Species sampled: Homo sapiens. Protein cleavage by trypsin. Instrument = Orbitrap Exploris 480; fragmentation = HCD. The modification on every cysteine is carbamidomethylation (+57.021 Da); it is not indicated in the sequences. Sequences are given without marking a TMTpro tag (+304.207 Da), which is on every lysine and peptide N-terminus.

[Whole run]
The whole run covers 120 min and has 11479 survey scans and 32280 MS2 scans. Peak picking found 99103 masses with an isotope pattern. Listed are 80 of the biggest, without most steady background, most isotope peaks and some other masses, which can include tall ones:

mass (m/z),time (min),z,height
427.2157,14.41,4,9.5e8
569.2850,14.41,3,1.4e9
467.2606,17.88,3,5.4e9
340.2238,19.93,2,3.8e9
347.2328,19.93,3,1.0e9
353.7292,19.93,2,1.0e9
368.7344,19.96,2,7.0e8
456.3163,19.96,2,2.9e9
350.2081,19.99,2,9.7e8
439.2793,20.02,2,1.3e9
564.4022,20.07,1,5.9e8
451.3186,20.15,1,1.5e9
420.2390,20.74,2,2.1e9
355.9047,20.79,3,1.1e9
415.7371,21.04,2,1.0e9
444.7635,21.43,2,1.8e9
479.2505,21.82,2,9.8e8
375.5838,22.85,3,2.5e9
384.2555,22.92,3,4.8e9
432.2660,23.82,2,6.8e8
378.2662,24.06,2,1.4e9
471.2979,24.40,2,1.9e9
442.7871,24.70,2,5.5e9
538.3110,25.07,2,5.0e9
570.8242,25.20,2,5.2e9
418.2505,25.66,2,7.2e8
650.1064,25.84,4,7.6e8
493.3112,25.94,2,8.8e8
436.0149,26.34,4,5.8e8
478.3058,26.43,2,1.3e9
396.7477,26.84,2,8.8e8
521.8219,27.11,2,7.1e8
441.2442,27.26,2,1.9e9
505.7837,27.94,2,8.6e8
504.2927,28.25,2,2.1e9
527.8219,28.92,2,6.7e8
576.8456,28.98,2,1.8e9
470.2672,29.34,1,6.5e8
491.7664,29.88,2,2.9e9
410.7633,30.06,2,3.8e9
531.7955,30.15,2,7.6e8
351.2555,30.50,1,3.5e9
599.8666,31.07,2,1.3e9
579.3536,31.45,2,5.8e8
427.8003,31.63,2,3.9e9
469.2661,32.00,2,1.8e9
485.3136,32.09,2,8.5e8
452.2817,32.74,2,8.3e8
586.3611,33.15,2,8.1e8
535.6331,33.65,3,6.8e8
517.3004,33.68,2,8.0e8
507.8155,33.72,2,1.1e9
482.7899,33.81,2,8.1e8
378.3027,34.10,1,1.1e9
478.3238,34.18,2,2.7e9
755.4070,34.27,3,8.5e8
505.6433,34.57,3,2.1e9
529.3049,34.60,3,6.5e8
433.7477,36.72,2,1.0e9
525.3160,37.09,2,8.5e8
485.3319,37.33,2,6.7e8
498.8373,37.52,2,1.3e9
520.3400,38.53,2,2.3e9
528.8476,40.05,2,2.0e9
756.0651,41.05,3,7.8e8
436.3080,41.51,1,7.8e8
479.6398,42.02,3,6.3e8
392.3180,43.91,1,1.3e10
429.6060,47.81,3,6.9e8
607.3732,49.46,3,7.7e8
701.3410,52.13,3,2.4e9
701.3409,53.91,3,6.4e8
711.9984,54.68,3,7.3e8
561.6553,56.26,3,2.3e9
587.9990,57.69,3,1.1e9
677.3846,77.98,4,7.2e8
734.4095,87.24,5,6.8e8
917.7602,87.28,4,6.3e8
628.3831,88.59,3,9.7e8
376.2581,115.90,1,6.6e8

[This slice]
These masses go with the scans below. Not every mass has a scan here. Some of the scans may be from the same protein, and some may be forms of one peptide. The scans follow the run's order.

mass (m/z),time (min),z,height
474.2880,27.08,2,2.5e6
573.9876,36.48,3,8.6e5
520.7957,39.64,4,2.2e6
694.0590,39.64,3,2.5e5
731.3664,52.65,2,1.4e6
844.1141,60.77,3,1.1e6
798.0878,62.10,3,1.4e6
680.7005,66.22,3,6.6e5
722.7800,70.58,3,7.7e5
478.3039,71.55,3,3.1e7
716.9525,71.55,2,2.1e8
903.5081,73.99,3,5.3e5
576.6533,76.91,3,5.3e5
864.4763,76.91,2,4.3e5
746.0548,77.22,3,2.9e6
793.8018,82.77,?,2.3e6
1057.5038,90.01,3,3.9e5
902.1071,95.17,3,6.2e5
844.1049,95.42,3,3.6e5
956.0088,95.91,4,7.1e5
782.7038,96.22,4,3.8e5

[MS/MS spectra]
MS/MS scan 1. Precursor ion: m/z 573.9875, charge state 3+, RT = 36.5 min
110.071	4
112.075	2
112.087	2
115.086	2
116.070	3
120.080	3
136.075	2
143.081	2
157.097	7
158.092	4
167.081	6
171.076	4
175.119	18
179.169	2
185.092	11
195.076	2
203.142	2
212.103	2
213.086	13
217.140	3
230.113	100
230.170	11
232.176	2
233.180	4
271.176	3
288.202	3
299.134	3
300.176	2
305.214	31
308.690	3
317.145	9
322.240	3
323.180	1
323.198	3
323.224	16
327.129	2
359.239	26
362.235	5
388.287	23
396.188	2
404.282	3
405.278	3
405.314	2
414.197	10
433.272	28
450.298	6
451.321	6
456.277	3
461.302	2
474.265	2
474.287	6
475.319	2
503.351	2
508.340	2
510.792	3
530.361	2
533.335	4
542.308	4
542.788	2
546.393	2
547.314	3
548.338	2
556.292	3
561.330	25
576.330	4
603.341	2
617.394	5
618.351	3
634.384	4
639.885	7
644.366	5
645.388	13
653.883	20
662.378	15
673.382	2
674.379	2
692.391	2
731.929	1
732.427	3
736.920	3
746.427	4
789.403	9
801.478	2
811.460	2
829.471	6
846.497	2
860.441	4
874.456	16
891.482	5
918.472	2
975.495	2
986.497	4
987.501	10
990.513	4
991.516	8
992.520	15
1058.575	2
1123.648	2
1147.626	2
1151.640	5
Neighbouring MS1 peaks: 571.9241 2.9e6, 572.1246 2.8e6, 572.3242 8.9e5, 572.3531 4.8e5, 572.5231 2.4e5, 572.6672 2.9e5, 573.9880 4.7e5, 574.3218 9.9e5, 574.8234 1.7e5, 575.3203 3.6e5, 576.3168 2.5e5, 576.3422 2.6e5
Suggested sequence: QQTPDKPSPN - 99%
From: Cadherin-13 (CDH13, P55290)
Ions assigned: {"y2": 230.113, "y3": 317.145, "y4": 414.197, "y5": 846.497, "y7": 1058.575, "b1": 433.272, "b2": 561.330, "b3": 662.378, "b5": 874.456, "b6 2+": 653.883, "y2-H2O": 212.103, "y2-NH3": 213.086, "y3-H2O": 299.134, "y4-H2O": 396.188, "y5-NH3": 829.471, "b3-H2O": 644.366, "b8-H2O 2+": 736.920, "a1": 405.278, "a2": 533.335, "a3": 634.384, "PS-CO internal": 157.097, "PS-H2O internal": 167.081, "PS internal": 185.092, "KP internal": 530.361, "DK internal": 548.338, "KPS internal": 617.394, "PDK internal": 645.388, "tag ion": 305.214}

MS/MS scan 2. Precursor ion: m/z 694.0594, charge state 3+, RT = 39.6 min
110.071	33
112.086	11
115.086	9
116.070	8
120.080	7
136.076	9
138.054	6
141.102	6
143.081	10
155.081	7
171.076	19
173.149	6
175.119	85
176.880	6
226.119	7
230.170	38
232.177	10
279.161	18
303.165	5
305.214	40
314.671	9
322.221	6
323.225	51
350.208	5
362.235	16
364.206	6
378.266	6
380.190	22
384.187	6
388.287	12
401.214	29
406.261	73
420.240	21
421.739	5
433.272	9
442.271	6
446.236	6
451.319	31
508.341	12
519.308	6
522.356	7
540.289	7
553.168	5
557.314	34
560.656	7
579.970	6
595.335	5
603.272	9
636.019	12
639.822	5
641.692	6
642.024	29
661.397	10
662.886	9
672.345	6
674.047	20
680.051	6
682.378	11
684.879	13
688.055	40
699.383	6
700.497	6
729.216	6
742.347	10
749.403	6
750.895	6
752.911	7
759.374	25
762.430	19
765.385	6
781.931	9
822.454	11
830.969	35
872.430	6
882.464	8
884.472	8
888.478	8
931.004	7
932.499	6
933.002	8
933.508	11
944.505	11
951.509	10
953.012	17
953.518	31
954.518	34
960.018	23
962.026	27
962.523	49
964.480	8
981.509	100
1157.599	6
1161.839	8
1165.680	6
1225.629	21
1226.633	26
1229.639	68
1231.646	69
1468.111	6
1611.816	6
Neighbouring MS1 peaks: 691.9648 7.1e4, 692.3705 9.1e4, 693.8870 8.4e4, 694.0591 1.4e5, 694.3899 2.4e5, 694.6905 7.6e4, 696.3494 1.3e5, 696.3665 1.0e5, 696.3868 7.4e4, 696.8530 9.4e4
Suggested sequence: DVGKVVDSDRPER - 99%
From: Cadherin-13 (CDH13, P55290)
Ions assigned: {"y1": 175.119, "y3": 401.214, "y4": 557.314, "y4 2+": 279.161, "y5": 672.345, "y6": 759.374, "y6 2+": 380.190, "y12 2+": 830.969, "b1": 420.240, "b2": 519.308, "b7 2+": 661.397, "b9 2+": 762.430, "y3-NH3": 384.187, "y4-NH3": 540.289, "y6-NH3": 742.347, "y12-NH3 2+": 822.454, "precursor-H2O 3+": 688.055, "Imm-R-NH3": 112.086, "tag ion": 305.214}

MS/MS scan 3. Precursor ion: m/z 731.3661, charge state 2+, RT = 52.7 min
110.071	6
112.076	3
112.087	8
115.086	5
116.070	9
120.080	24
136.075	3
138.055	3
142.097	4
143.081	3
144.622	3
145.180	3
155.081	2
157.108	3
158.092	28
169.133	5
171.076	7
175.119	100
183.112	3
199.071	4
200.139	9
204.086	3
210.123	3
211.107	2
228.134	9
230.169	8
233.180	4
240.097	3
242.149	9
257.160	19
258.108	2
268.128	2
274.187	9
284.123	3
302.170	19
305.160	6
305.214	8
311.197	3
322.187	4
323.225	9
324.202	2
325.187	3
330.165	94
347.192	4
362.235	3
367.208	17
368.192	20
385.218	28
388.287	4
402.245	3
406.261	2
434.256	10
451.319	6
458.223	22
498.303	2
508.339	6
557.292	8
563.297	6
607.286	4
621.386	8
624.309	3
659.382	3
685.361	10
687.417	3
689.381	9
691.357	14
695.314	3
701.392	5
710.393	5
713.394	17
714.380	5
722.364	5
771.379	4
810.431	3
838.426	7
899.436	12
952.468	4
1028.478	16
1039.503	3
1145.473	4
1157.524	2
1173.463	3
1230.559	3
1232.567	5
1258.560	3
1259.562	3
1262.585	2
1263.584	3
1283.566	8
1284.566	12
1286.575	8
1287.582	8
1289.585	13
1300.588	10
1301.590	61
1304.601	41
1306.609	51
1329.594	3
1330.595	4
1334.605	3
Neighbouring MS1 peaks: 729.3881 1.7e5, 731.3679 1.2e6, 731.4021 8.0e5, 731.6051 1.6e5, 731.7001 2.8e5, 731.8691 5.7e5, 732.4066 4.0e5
Suggested sequence: EEQFNSTFR - 99%
From: Immunoglobulin heavy constant gamma 2 (IGHG2, P01859)
Ions assigned: {"y1": 175.119, "y2": 322.187, "y5": 624.309, "y6": 771.379, "y7": 899.436, "y8": 1028.478, "b1": 434.256, "b2": 563.297, "b3": 691.357, "b4": 838.426, "b5": 952.468, "b6": 1039.503, "y1-H2O": 157.108, "y1-NH3": 158.092, "y2-NH3": 305.160, "y5-NH3": 607.286, "a1": 406.261, "a4": 810.431, "precursor-H2O 2+": 722.364, "Imm-R-NH3": 112.087, "Imm-F": 120.080, "tag ion": 305.214}

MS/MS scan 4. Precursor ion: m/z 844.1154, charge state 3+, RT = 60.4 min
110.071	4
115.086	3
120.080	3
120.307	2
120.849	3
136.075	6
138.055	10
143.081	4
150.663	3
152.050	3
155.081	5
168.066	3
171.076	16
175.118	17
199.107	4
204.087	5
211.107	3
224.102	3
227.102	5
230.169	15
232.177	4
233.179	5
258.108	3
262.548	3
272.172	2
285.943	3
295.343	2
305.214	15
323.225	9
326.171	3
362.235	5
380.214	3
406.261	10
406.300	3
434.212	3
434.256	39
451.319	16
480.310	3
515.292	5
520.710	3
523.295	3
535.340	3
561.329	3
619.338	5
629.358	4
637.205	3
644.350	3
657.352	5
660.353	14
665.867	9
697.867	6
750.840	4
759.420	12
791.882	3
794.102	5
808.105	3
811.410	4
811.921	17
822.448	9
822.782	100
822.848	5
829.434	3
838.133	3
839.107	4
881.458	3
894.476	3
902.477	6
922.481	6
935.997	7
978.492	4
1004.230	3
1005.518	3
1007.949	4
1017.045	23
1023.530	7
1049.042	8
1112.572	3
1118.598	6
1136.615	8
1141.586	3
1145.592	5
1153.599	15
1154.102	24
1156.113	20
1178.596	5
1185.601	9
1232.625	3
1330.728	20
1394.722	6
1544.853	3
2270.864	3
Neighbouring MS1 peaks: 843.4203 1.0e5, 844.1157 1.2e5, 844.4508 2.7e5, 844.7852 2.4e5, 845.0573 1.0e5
Suggested sequence: EPQ(+0.98)VYTLPPSREEM(+15.99)TK - 80%; EPQ(+0.98)VYTLP(+15.99)PSREEMTK - 10%; EPQ(+0.98)VYTLPP(+15.99)SREEMTK - 5%
These differ only in where the modification sits.
From: Immunoglobulin heavy constant gamma 2 (IGHG2, P01859) (or a close relative)
Ions assigned (first sequence): {"y1": 451.319, "y9": 1394.722, "y9 2+": 697.867, "y13 2+": 935.997, "y15 2+": 1049.042, "b1": 434.256, "b3": 660.353, "b4": 759.420, "b5": 922.481, "b6": 1023.530, "b7": 1136.615, "b9": 1330.728, "y2-NH3": 535.340, "y9-CH4SO 2+": 665.867, "y11-CH4SO": 1544.853, "y15-CH4SO 2+": 1017.045, "b6-H2O": 1005.518, "b7-H2O": 1118.598, "a1": 406.261, "precursor-CH4SO 3+": 822.782, "PQ(+0.98)V internal": 326.171, "Imm-Y": 136.075, "tag ion": 305.214}

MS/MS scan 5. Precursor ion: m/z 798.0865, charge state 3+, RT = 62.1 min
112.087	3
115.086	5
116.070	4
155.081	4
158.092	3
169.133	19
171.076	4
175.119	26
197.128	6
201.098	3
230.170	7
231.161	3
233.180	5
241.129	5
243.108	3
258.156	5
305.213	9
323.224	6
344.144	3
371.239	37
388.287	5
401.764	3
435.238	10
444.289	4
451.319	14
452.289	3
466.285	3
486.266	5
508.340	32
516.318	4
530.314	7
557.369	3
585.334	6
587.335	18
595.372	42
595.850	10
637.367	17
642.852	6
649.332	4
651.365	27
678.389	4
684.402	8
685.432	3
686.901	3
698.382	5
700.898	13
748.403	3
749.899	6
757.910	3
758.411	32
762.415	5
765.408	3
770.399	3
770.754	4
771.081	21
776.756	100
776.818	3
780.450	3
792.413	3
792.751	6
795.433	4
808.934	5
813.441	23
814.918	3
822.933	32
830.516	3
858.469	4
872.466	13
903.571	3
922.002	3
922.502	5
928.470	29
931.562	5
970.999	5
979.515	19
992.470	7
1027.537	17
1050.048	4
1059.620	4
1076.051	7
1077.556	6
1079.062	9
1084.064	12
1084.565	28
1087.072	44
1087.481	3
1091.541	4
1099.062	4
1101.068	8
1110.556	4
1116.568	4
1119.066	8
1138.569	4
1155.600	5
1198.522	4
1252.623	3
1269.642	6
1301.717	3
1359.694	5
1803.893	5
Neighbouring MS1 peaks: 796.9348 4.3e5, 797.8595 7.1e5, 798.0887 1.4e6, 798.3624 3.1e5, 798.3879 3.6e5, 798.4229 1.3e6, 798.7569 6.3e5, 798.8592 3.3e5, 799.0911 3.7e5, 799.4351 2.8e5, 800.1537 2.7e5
Suggested sequence: RLQQTQNQVDEVVDIM(+15.99)R - 99%
From: Vesicle-associated membrane protein 3 (VAMP3, Q15836)
Ions assigned: {"y1": 175.119, "y3": 435.238, "y5": 649.332, "y6": 748.403, "y8": 992.470, "y9": 1091.541, "b1 2+": 231.161, "b4": 830.516, "b5": 931.562, "b5 2+": 466.285, "b6": 1059.620, "b6 2+": 530.314, "b7 2+": 587.335, "b8": 1301.717, "b8 2+": 651.365, "b9 2+": 700.898, "b10 2+": 758.411, "b11 2+": 822.933, "b12 2+": 872.466, "b13 2+": 922.002, "b14 2+": 979.515, "y1-NH3": 158.092, "y2-CH4SO": 258.156, "y3-CH4SO": 371.239, "y4-CH4SO": 486.266, "y5-CH4SO": 585.334, "y6-CH4SO": 684.402, "y7-CH4SO": 813.441, "y8-CH4SO": 928.470, "y10-CH4SO": 1155.600, "y11-CH4SO": 1269.642, "b2-NH3": 557.369, "b3-NH3": 685.432, "b8-NH3 2+": 642.852, "b10-NH3 2+": 749.899, "b14-NH3 2+": 970.999, "b15-NH3 2+": 1027.537, "b16-NH3 2+": 1101.068, "a5": 903.571, "precursor-CH4SO 3+": 776.756, "precursor-NH3 3+": 792.413, "VDE internal": 344.144, "Imm-R-NH3": 112.087, "tag ion": 305.213, "precursor-NH3 3+ 13C": 792.751, "b13 2+ 13C": 922.502}

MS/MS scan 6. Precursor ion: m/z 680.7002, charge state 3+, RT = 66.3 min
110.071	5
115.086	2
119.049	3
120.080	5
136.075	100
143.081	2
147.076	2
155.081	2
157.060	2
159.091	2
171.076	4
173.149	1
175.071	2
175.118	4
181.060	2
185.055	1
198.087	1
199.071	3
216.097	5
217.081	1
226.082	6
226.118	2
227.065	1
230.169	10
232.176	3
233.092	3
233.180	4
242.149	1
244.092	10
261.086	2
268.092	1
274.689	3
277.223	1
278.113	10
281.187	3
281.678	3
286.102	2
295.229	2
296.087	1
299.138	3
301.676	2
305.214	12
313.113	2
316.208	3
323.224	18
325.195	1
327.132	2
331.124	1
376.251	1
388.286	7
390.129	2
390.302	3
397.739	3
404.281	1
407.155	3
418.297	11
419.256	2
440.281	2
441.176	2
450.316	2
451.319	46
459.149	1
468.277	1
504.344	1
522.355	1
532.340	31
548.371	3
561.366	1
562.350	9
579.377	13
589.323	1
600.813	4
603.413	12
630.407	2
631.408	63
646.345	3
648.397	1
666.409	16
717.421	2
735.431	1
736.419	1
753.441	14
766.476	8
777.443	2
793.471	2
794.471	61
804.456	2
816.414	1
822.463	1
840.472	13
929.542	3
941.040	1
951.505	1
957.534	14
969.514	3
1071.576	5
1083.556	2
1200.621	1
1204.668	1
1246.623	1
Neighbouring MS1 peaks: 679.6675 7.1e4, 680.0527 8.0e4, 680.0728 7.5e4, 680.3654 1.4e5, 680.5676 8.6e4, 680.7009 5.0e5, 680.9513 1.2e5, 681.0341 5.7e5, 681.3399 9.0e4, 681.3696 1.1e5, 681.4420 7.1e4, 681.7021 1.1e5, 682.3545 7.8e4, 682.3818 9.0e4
Suggested sequence: INVYYNESSSQK - 99%
From: Tubulin beta-6 chain (TUBB6, Q9BUF5)
Ions assigned: {"y1": 451.319, "y2": 579.377, "y3": 666.409, "y4": 753.441, "y5": 840.472, "y6": 969.514, "y7": 1083.556, "y8": 1246.623, "b1": 418.297, "b2": 532.340, "b3": 631.408, "b4": 794.471, "b5": 957.534, "b6": 1071.576, "b7": 1200.621, "y2-H2O": 561.366, "y2-NH3": 562.350, "y2-NH3 2+": 281.678, "y3-H2O": 648.397, "y3-NH3 2+": 325.195, "y4-H2O": 735.431, "y4-NH3": 736.419, "y5-H2O": 822.463, "y6-H2O": 951.505, "b4-NH3": 777.443, "a1": 390.302, "a2": 504.344, "a3": 603.413, "a4": 766.476, "a5": 929.542, "SS-CO internal": 147.076, "SS-H2O internal": 157.060, "SS internal": 175.071, "SQ-H2O internal": 198.087, "ES-H2O internal": 199.071, "SQ internal": 216.097, "ES internal": 217.081, "NE-H2O internal": 226.082, "NE internal": 244.092, "YN internal": 278.113, "YY-CO internal": 299.138, "NES-H2O internal": 313.113, "YY internal": 327.132, "NES internal": 331.124, "YNE internal": 407.155, "YYN internal": 441.176, "Imm-Y": 136.075, "tag ion": 305.214}

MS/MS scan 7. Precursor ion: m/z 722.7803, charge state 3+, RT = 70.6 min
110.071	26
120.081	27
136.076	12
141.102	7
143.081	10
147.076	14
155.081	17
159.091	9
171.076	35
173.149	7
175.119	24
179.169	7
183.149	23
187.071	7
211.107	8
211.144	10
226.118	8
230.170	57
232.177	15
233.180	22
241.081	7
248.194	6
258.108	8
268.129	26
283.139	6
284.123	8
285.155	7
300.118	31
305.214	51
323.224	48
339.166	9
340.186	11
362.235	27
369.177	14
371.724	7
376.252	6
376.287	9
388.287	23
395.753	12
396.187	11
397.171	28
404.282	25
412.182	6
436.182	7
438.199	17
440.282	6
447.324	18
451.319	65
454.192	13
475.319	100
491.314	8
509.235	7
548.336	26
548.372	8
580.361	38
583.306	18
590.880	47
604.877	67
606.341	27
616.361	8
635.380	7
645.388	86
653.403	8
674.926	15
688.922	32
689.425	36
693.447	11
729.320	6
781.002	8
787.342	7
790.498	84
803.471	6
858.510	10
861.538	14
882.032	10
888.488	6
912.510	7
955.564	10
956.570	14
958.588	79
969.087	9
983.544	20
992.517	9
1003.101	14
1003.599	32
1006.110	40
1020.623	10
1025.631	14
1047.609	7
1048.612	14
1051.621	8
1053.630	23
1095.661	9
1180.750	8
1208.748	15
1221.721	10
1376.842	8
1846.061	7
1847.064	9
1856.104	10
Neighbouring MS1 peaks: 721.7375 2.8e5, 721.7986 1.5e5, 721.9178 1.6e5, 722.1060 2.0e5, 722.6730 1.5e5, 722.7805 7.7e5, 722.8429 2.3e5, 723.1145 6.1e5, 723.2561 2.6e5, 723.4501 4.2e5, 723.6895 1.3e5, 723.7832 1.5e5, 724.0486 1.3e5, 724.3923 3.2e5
Suggested sequence: VSN(+0.98)KGLPAPIEK - 99%
From: Immunoglobulin heavy constant gamma 2 (IGHG2, P01859)
Ions assigned: {"y1": 451.319, "y2": 580.361, "y3": 693.447, "y4": 790.498, "y4 2+": 395.753, "y5": 861.538, "y6": 958.588, "y9 2+": 781.002, "y11 2+": 882.032, "b1": 404.282, "b2": 491.314, "b3": 606.341, "b5": 1095.661, "b5 2+": 548.336, "b6": 1208.748, "b6 2+": 604.877, "b7 2+": 653.403, "b8": 1376.842, "b8 2+": 688.922, "b11 2+": 858.510, "b4-H2O": 1020.623, "a1": 376.287, "a6": 1180.750, "PIE internal": 340.186, "tag ion": 305.214, "b8 2+ 13C": 689.425}

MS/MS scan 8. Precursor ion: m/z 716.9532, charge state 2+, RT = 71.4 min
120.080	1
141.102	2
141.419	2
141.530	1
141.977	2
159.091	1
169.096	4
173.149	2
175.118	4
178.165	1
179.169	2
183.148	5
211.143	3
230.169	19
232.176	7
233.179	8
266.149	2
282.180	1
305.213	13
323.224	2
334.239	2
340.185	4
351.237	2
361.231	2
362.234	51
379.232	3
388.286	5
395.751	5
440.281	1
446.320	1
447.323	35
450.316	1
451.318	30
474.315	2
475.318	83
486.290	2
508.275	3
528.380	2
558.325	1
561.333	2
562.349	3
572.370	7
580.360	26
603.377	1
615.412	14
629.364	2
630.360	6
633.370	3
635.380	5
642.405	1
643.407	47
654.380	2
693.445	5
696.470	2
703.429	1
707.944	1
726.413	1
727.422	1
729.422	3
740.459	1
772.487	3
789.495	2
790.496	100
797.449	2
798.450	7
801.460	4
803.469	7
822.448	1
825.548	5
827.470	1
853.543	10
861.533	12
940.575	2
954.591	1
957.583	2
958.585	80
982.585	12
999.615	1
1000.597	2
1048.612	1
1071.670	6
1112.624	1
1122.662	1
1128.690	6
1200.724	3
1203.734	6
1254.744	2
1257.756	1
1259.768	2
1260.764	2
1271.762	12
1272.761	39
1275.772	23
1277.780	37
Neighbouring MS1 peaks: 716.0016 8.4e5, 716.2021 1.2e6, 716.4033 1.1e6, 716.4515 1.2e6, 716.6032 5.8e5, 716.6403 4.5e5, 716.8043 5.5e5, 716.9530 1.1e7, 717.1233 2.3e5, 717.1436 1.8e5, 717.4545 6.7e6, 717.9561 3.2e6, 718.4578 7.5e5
Compared with scan 7, this peptide measures about 733.43 Da lighter. Recurring here: scan 7's y1, y2, y3, y4, y4 2+, y5 and y6. Shifted by that mass: scan 7's b5 to 362.234 (b1 here), b6 to 475.318 (b2 here), b8 to 643.407 (b4 here).
Suggested sequence: GLPAPIEK - 98%
From: Immunoglobulin heavy constant gamma 2 (IGHG2, P01859) (or a close relative)
Ions assigned: {"y1": 451.318, "y2": 580.360, "y3": 693.445, "y4": 790.496, "y4 2+": 395.751, "y5": 861.533, "y6": 958.585, "y7": 1071.670, "b1": 362.234, "b2": 475.318, "b3": 572.370, "b4": 643.407, "b5": 740.459, "b6": 853.543, "b7": 982.585, "y2-H2O": 562.349, "y4-H2O": 772.487, "y6-H2O": 940.575, "a1": 334.239, "a2": 447.323, "a4": 615.412, "a6": 825.548, "a7": 954.591, "precursor-H2O 2+": 707.944, "PA-CO internal": 141.102, "PA internal": 169.096, "LP-CO internal": 183.148, "LP internal": 211.143, "PAP internal": 266.149, "LPA internal": 282.180, "PIE internal": 340.185, "LPAP internal": 379.232, "PAPIE internal": 508.275, "tag ion": 305.213}

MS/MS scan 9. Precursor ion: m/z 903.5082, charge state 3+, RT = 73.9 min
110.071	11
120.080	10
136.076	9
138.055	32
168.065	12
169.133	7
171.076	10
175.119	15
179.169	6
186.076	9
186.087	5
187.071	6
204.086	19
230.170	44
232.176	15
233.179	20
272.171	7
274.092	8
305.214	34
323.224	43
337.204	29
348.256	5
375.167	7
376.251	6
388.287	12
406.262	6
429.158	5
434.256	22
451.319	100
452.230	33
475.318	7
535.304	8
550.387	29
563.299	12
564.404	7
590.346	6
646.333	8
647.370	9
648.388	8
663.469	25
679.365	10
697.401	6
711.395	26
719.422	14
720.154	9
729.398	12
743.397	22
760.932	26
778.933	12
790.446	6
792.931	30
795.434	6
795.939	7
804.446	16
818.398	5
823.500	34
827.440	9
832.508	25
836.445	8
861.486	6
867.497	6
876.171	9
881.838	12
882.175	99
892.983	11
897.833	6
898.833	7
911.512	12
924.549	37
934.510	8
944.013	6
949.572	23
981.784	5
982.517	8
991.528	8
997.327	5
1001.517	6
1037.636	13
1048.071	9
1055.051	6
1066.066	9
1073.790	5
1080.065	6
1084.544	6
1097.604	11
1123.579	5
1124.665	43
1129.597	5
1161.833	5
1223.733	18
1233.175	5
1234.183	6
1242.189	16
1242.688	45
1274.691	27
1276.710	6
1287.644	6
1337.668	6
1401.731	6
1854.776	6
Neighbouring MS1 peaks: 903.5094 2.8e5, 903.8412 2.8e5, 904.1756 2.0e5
Suggested sequence: EEM(+15.99)TKNQVSLTCLVK - 99%
From: Immunoglobulin heavy constant gamma 2 (IGHG2, P01859) (or a close relative)
Ions assigned: {"y1": 451.319, "y2": 550.387, "y3": 663.469, "y4": 823.500, "y5": 924.549, "y6": 1037.636, "y7": 1124.665, "y8": 1223.733, "y11 2+": 949.572, "b1": 434.256, "b2": 563.299, "b6 2+": 679.365, "b7 2+": 743.397, "b8 2+": 792.931, "b9 2+": 836.445, "b10 2+": 892.983, "b13 2+": 1080.065, "b14 2+": 1129.597, "b3-CH4SO": 646.333, "b9-H2O 2+": 827.440, "b11-H2O 2+": 934.510, "a1": 406.262, "a2": 535.304, "precursor-CH4SO 3+": 882.175, "precursor-NH3 3+": 897.833, "LTC internal": 375.167, "M(+15.99)TKN internal": 795.434, "tag ion": 305.214}

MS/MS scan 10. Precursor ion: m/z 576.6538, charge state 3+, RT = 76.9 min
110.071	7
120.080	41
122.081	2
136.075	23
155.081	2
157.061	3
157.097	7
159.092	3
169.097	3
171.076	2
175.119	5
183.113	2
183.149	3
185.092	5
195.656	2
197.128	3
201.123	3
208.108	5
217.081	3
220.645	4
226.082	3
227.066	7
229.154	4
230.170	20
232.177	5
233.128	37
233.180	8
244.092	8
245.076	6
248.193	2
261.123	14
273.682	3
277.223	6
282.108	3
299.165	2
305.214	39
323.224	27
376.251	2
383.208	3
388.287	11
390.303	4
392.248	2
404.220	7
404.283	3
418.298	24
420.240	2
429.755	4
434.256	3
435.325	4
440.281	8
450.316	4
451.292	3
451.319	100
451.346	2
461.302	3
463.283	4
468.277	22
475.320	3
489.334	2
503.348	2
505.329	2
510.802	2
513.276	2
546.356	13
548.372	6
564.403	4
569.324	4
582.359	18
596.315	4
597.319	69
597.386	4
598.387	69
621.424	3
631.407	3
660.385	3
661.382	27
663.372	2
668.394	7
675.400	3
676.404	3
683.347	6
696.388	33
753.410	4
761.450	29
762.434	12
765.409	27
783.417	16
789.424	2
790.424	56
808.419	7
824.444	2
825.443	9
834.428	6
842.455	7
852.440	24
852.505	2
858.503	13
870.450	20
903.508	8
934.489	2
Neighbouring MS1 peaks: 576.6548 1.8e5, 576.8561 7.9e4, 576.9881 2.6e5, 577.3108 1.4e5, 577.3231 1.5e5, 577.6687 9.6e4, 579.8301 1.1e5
Suggested sequence: YEVSSPYFK - 99%
From: Cadherin-13 (CDH13, P55290)
Ions assigned: {"y1": 451.319, "y2": 598.387, "y3": 761.450, "y4": 858.503, "y4 2+": 429.755, "b1": 468.277, "b2": 597.319, "b3": 696.388, "b4": 783.417, "b5": 870.450, "b4-H2O": 765.409, "b5-H2O": 852.440, "a1": 440.281, "a2": 569.324, "a3": 668.394, "a5": 842.455, "SP-CO internal": 157.097, "SP internal": 185.092, "PY-CO internal": 233.128, "PY internal": 261.123, "Imm-F": 120.080, "Imm-Y": 136.075, "tag ion": 305.214}

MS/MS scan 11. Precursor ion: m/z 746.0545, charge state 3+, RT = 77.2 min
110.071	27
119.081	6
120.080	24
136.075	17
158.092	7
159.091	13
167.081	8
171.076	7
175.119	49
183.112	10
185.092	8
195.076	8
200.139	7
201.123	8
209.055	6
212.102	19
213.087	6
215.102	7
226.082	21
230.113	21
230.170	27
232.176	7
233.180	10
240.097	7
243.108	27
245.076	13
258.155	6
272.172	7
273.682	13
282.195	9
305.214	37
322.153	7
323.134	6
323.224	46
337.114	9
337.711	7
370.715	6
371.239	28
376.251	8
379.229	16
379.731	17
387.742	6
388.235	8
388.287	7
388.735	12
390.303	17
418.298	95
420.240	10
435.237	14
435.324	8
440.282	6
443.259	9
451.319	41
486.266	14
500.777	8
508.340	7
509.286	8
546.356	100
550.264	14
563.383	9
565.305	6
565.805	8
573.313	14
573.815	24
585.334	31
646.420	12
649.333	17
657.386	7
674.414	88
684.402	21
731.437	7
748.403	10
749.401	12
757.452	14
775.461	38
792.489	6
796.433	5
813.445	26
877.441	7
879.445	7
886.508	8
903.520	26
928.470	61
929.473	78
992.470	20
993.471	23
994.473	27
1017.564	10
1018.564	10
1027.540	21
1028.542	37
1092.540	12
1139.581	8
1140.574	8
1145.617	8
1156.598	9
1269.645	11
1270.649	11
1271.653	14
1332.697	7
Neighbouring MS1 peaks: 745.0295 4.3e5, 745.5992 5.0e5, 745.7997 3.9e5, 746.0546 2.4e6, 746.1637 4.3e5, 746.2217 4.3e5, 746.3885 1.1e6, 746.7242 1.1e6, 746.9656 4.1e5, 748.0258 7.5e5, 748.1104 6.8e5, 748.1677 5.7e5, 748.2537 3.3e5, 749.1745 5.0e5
Compared with scan 5, the neutral mass is about 156.10 Da lighter. Recurring here: scan 5's y1, y3, y5, y6 and y8. Moved by the same mass: that scan's b4 to 674.414 (b3 here), b5 to 775.461 (b4 here), b6 to 903.520 (b5 here), b8 to 1145.617 (b7 here).
Suggested sequence: LQQTQNQVDEVVDIM(+15.99)R - 99%
From: Vesicle-associated membrane protein 3 (VAMP3, Q15836)
Ions assigned: {"y1": 175.119, "y2": 322.153, "y3": 435.237, "y4": 550.264, "y5": 649.333, "y6": 748.403, "y7": 877.441, "y8": 992.470, "b1": 418.298, "b2": 546.356, "b3": 674.414, "b4": 775.461, "b5": 903.520, "b6": 1017.564, "b7": 1145.617, "y1-NH3": 158.092, "y2-CH4SO": 258.155, "y3-CH4SO": 371.239, "y4-CH4SO": 486.266, "y5-CH4SO": 585.334, "y6-CH4SO": 684.402, "y7-CH4SO": 813.445, "y8-CH4SO": 928.470, "y9-CH4SO": 1027.540, "y11-CH4SO": 1269.645, "b3-NH3": 657.386, "b4-H2O": 757.452, "a1": 390.303, "a3": 646.420, "tag ion": 305.214, "y8 13C": 993.471, "y8 13C2": 994.473, "b6 13C": 1018.564, "y11-CH4SO 13C": 1270.649, "y11-CH4SO 13C2": 1271.653}

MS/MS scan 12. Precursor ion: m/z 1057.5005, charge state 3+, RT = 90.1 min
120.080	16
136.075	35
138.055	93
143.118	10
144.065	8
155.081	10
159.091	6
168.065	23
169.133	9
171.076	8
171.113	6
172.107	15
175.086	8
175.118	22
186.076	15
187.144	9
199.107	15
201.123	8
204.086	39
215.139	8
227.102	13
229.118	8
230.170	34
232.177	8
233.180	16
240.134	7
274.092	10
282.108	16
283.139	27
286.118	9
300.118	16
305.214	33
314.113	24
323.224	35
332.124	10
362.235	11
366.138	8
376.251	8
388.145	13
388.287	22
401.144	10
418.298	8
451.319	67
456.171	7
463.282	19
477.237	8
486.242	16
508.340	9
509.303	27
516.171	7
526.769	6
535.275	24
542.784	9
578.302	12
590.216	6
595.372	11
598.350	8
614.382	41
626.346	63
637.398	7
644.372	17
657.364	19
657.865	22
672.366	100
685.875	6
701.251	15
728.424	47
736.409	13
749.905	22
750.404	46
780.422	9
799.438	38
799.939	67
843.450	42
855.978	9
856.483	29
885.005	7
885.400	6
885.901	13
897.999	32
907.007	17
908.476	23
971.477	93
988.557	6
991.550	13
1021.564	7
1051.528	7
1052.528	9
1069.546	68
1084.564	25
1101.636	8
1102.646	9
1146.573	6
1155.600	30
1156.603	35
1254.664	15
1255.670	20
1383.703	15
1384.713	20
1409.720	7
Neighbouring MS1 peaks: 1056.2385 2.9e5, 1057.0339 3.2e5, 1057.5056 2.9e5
Suggested sequence: GFYPSDISVEWESN(+0.98)GQPEN(+0.98)NYK - 70%; GFYPSDISVEWESNGQ(+0.98)PEN(+0.98)NYK - 5%
These differ only in where the modification sits.
From: Immunoglobulin heavy constant gamma 2 (IGHG2, P01859), if the peptide is right
Ions assigned (first sequence): {"y1": 451.319, "y2": 614.382, "y3": 728.424, "y4": 843.450, "y6": 1069.546, "y6 2+": 535.275, "b1": 362.235, "b2": 509.303, "b3": 672.366, "b6": 971.477, "b7": 1084.564, "y6-H2O": 1051.528, "y6-NH3": 1052.528, "a3": 644.372, "PSD-H2O internal": 282.108, "GQP internal": 283.139, "PSD internal": 300.118, "SN(+0.98)GQ internal": 388.145, "PEN(+0.98)N internal": 456.171, "Imm-F": 120.080, "Imm-Y": 136.075, "Imm-W": 159.091, "tag ion": 305.214}

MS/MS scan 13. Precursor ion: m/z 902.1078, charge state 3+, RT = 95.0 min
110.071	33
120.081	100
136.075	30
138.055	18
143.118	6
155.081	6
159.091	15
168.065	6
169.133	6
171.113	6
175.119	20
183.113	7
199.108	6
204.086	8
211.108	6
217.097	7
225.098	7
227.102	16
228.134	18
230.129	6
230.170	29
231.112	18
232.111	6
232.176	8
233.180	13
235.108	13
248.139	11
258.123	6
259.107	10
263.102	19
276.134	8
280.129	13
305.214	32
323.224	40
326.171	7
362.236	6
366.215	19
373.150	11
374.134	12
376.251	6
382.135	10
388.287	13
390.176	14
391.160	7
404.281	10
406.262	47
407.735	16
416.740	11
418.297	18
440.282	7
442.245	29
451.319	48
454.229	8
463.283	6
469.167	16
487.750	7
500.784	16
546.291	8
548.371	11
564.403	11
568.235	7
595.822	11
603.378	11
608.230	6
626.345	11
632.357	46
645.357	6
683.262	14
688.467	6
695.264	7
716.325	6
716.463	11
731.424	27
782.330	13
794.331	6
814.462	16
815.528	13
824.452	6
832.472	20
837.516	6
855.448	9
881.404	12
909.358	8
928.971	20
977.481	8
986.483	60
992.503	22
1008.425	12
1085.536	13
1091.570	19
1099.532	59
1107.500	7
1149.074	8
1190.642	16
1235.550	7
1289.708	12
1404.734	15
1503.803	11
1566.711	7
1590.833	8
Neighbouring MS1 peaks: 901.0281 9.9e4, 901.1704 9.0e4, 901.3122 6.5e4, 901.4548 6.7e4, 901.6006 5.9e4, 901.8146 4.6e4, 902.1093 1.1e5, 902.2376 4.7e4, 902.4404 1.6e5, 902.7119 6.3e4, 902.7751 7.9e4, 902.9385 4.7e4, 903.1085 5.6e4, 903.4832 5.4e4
Suggested sequence: TPEVTCVVVDVSHEDPEVQFN - 99%
From: Immunoglobulin heavy constant gamma 2 (IGHG2, P01859)
Ions assigned: {"y2": 280.129, "b1": 406.262, "b3": 632.357, "b4": 731.424, "b5": 832.472, "b6": 992.503, "b7": 1091.570, "b8": 1190.642, "b9": 1289.708, "b10": 1404.734, "b11": 1503.803, "b12": 1590.833, "b14 2+": 928.971, "b15 2+": 986.483, "b17 2+": 1099.532, "b18 2+": 1149.074, "y2-NH3": 263.102, "y3-H2O": 390.176, "y3-NH3": 391.160, "y6-NH3": 716.325, "b5-H2O": 814.462, "b13-H2O 2+": 855.448, "b15-H2O 2+": 977.481, "PEV internal": 326.171, "HED internal": 382.135, "PEVQ internal": 454.229, "SHED internal": 469.167, "Imm-H": 110.071, "Imm-F": 120.081, "tag ion": 305.214}

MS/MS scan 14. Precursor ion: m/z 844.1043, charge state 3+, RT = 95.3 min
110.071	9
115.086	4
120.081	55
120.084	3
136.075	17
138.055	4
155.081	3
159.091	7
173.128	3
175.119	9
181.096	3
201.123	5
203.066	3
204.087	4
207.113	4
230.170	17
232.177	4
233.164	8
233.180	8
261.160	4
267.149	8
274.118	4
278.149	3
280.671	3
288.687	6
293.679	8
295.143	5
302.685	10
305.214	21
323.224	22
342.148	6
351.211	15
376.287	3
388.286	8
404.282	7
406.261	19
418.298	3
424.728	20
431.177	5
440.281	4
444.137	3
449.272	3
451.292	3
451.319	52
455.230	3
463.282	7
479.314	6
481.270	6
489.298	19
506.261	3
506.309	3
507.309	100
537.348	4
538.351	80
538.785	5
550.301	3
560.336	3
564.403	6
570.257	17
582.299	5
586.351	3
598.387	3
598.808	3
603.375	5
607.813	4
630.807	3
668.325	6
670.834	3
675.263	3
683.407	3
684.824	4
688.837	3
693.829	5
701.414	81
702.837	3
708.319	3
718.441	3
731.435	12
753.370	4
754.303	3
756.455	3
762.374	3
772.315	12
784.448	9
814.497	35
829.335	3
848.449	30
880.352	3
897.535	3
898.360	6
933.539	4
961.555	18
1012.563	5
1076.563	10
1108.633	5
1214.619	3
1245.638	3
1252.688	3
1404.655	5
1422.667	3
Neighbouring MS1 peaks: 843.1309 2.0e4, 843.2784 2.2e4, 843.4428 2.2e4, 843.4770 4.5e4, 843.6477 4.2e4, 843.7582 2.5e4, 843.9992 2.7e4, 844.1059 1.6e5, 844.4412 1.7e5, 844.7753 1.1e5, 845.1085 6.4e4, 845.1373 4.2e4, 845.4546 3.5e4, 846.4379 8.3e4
Suggested sequence: TTPPM(+15.99)LDSDGSFFLYSK - 99%
From: Immunoglobulin heavy constant gamma 2 (IGHG2, P01859) (or a close relative)
Ions assigned: {"y1": 451.319, "y2": 538.351, "y3 2+": 351.211, "y4": 814.497, "y6": 1108.633, "y8": 1252.688, "b1": 406.261, "b2": 507.309, "b4": 701.414, "b5": 848.449, "b7": 1076.563, "b11": 1422.667, "b2-H2O": 489.298, "b3-H2O": 586.351, "b4-H2O": 683.407, "b5-CH4SO": 784.448, "b6-CH4SO": 897.535, "b7-CH4SO": 1012.563, "b9-CH4SO": 1214.619, "b11-H2O": 1404.655, "a2": 479.314, "DS internal": 203.066, "FL-CO internal": 233.164, "FL internal": 261.160, "FF-CO internal": 267.149, "FF internal": 295.143, "PPM(+15.99) internal": 342.148, "LDSD internal": 431.177, "PPM(+15.99)L internal": 455.230, "PPM(+15.99)LD internal": 570.257, "PM(+15.99)LDSD internal": 675.263, "Imm-F": 120.081, "Imm-Y": 136.075, "tag ion": 305.214}

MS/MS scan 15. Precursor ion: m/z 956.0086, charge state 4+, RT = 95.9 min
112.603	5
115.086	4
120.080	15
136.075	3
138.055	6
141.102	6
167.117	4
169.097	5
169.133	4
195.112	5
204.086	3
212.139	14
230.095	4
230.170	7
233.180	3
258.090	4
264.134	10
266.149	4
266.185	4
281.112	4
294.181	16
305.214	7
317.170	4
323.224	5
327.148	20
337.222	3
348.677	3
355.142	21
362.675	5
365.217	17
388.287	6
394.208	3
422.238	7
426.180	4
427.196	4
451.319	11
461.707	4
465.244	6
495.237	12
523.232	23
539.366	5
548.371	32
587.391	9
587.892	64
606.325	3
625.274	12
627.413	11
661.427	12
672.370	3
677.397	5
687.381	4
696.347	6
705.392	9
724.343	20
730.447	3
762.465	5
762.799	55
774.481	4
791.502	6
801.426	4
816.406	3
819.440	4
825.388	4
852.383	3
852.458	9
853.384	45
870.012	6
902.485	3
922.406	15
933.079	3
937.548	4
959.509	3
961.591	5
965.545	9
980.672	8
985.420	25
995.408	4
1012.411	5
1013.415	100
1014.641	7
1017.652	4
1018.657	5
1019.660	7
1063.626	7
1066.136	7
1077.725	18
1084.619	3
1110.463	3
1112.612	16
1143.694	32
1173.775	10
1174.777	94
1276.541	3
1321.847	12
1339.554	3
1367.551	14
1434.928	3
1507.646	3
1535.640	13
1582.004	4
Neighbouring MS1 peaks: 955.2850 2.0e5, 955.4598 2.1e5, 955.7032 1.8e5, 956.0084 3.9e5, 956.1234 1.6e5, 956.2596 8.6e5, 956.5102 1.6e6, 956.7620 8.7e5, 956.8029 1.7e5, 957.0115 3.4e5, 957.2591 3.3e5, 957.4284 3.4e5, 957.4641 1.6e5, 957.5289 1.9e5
Suggested sequence: CCVECPPCPAPPVAGPSVFLFPPKPK - 99%
From: Immunoglobulin heavy constant gamma 2 (IGHG2, P01859)
Ions assigned: {"y1": 451.319, "y2": 548.371, "y3": 980.672, "y4": 1077.725, "y4 2+": 539.366, "y5": 1174.777, "y5 2+": 587.892, "y6": 1321.847, "y6 2+": 661.427, "y7": 1434.928, "y8": 1582.004, "y8 2+": 791.502, "y11 2+": 933.079, "y12 2+": 961.591, "y15 3+": 730.447, "y16 2+": 1143.694, "y16 3+": 762.799, "b1": 465.244, "b2": 625.274, "b3": 724.343, "b4": 853.384, "b5": 1013.415, "b6": 1110.463, "b8": 1367.551, "b10": 1535.640, "b5-H2O": 995.408, "a3": 696.347, "a4": 825.388, "a5": 985.420, "a8": 1339.554, "a10": 1507.646, "PA-CO internal": 141.102, "PP-CO internal": 167.117, "PA internal": 169.097, "PP internal": 195.112, "CP-CO internal": 230.095, "CP internal": 258.090, "PAP internal": 266.149, "PPV internal": 294.181, "CPP internal": 355.142, "APPV internal": 365.217, "PPVAG internal": 422.238, "PCPA internal": 426.180, "PPCPA internal": 523.232, "PPK internal": 627.413, "FPPK internal": 774.481, "Imm-F": 120.080, "tag ion": 305.214}

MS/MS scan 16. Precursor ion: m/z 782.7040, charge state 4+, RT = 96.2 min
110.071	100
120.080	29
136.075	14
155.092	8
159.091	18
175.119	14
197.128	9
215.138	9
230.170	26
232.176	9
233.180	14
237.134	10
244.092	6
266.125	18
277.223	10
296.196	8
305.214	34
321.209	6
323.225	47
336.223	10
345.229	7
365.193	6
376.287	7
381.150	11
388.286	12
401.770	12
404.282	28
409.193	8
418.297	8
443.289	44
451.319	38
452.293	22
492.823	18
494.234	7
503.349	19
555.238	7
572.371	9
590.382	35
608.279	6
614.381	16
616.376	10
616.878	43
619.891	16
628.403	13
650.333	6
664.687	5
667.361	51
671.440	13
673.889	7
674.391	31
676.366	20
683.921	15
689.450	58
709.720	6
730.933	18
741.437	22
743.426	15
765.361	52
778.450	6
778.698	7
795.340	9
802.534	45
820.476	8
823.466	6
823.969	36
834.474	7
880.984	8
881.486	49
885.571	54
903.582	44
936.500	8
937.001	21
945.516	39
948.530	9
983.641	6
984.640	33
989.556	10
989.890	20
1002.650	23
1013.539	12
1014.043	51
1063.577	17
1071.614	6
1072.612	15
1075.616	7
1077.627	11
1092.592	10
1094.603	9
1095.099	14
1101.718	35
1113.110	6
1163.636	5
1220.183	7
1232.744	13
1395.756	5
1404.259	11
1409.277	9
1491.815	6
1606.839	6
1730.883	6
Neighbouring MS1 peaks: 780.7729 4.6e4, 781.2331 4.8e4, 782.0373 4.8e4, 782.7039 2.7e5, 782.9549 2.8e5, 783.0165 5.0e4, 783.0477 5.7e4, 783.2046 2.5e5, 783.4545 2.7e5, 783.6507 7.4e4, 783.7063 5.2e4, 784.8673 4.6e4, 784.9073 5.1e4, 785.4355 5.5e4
Suggested sequence: VVSVLTVVHQDWLN(+0.98)GKEYK - 99%
From: Immunoglobulin heavy constant gamma 2 (IGHG2, P01859)
Ions assigned: {"y1": 451.319, "y2": 614.381, "y3": 743.426, "y5": 1232.744, "y5 2+": 616.878, "y6 2+": 674.391, "y7 2+": 730.933, "y8 2+": 823.969, "y9 2+": 881.486, "y10 2+": 945.516, "y11 2+": 1014.043, "y11 3+": 676.366, "y12 2+": 1063.577, "y13 2+": 1113.110, "y14 2+": 1163.636, "y15 2+": 1220.183, "b1": 404.282, "b2": 503.349, "b3": 590.382, "b4": 689.450, "b5": 802.534, "b6": 903.582, "b7": 1002.650, "b8": 1101.718, "b9 2+": 619.891, "b10 2+": 683.921, "b11 2+": 741.437, "b12 2+": 834.474, "b14 2+": 948.530, "y10-NH3 2+": 937.001, "b3-H2O": 572.371, "b4-H2O": 671.440, "b6-H2O": 885.571, "b7-H2O": 984.640, "a1": 376.287, "precursor-NH3 4+": 778.450, "LT-H2O internal": 197.128, "LT internal": 215.138, "VH internal": 237.134, "QD internal": 244.092, "HQ internal": 266.125, "VHQ internal": 365.193, "HQD internal": 381.150, "Imm-H": 110.071, "Imm-Y": 136.075, "Imm-W": 159.091, "tag ion": 305.214, "precursor-NH3 4+ 13C": 778.698}

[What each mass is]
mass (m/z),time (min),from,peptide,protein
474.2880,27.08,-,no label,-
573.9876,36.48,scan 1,QQTPDKPSPN,CDH13
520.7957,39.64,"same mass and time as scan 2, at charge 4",DVGKVVDSDRPER,CDH13
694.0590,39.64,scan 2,DVGKVVDSDRPER,CDH13
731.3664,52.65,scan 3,EEQFNSTFR,IGHG2
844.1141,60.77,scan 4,EPQ(+0.98)VYTLPPSREEM(+15.99)TK (site uncertain),IGHG2 (or a close relative)
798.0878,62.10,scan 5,RLQQTQNQVDEVVDIM(+15.99)R,VAMP3
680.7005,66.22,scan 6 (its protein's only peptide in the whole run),INVYYNESSSQK,TUBB6 (rests on one peptide)
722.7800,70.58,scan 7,VSN(+0.98)KGLPAPIEK,IGHG2
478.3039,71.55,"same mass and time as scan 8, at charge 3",GLPAPIEK,IGHG2 (or a close relative)
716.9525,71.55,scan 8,GLPAPIEK,IGHG2 (or a close relative)
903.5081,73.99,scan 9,EEM(+15.99)TKNQVSLTCLVK,IGHG2 (or a close relative)
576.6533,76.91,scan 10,YEVSSPYFK,CDH13
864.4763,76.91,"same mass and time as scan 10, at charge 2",YEVSSPYFK,CDH13
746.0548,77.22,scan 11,LQQTQNQVDEVVDIM(+15.99)R,VAMP3
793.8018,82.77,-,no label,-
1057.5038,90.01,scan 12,GFYPSDISVEWESN(+0.98)GQPEN(+0.98)NYK (uncertain),"IGHG2, if the peptide is right"
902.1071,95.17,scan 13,TPEVTCVVVDVSHEDPEVQFN,IGHG2
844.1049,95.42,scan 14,TTPPM(+15.99)LDSDGSFFLYSK,IGHG2 (or a close relative)
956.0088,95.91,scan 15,CCVECPPCPAPPVAGPSVFLFPPKPK,IGHG2
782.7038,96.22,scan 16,VVSVLTVVHQDWLN(+0.98)GKEYK,IGHG2

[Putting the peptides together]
- Scans 1, 2 and 10: 3 peptides of Cadherin-13 (CDH13, P55290). These scans cover residues 66-74, 158-170 and 288-297 of its 713 residues.
- Scans 3, 4, 7, 8, 9, 13, 14, 15 and 16: 9 peptides of Immunoglobulin heavy constant gamma 2 (IGHG2, P01859). These scans cover residues 102-127, 135-155, 172-199, 202-213, 224-249 and 272-288 of its 395 residues. 4 of the peptides could also come from a close relative. Scan 12 may belong here too.
- Scans 5 and 11: 2 peptides of Vesicle-associated membrane protein 3 (VAMP3, Q15836). These scans cover residues 14-30 of its 100 residues.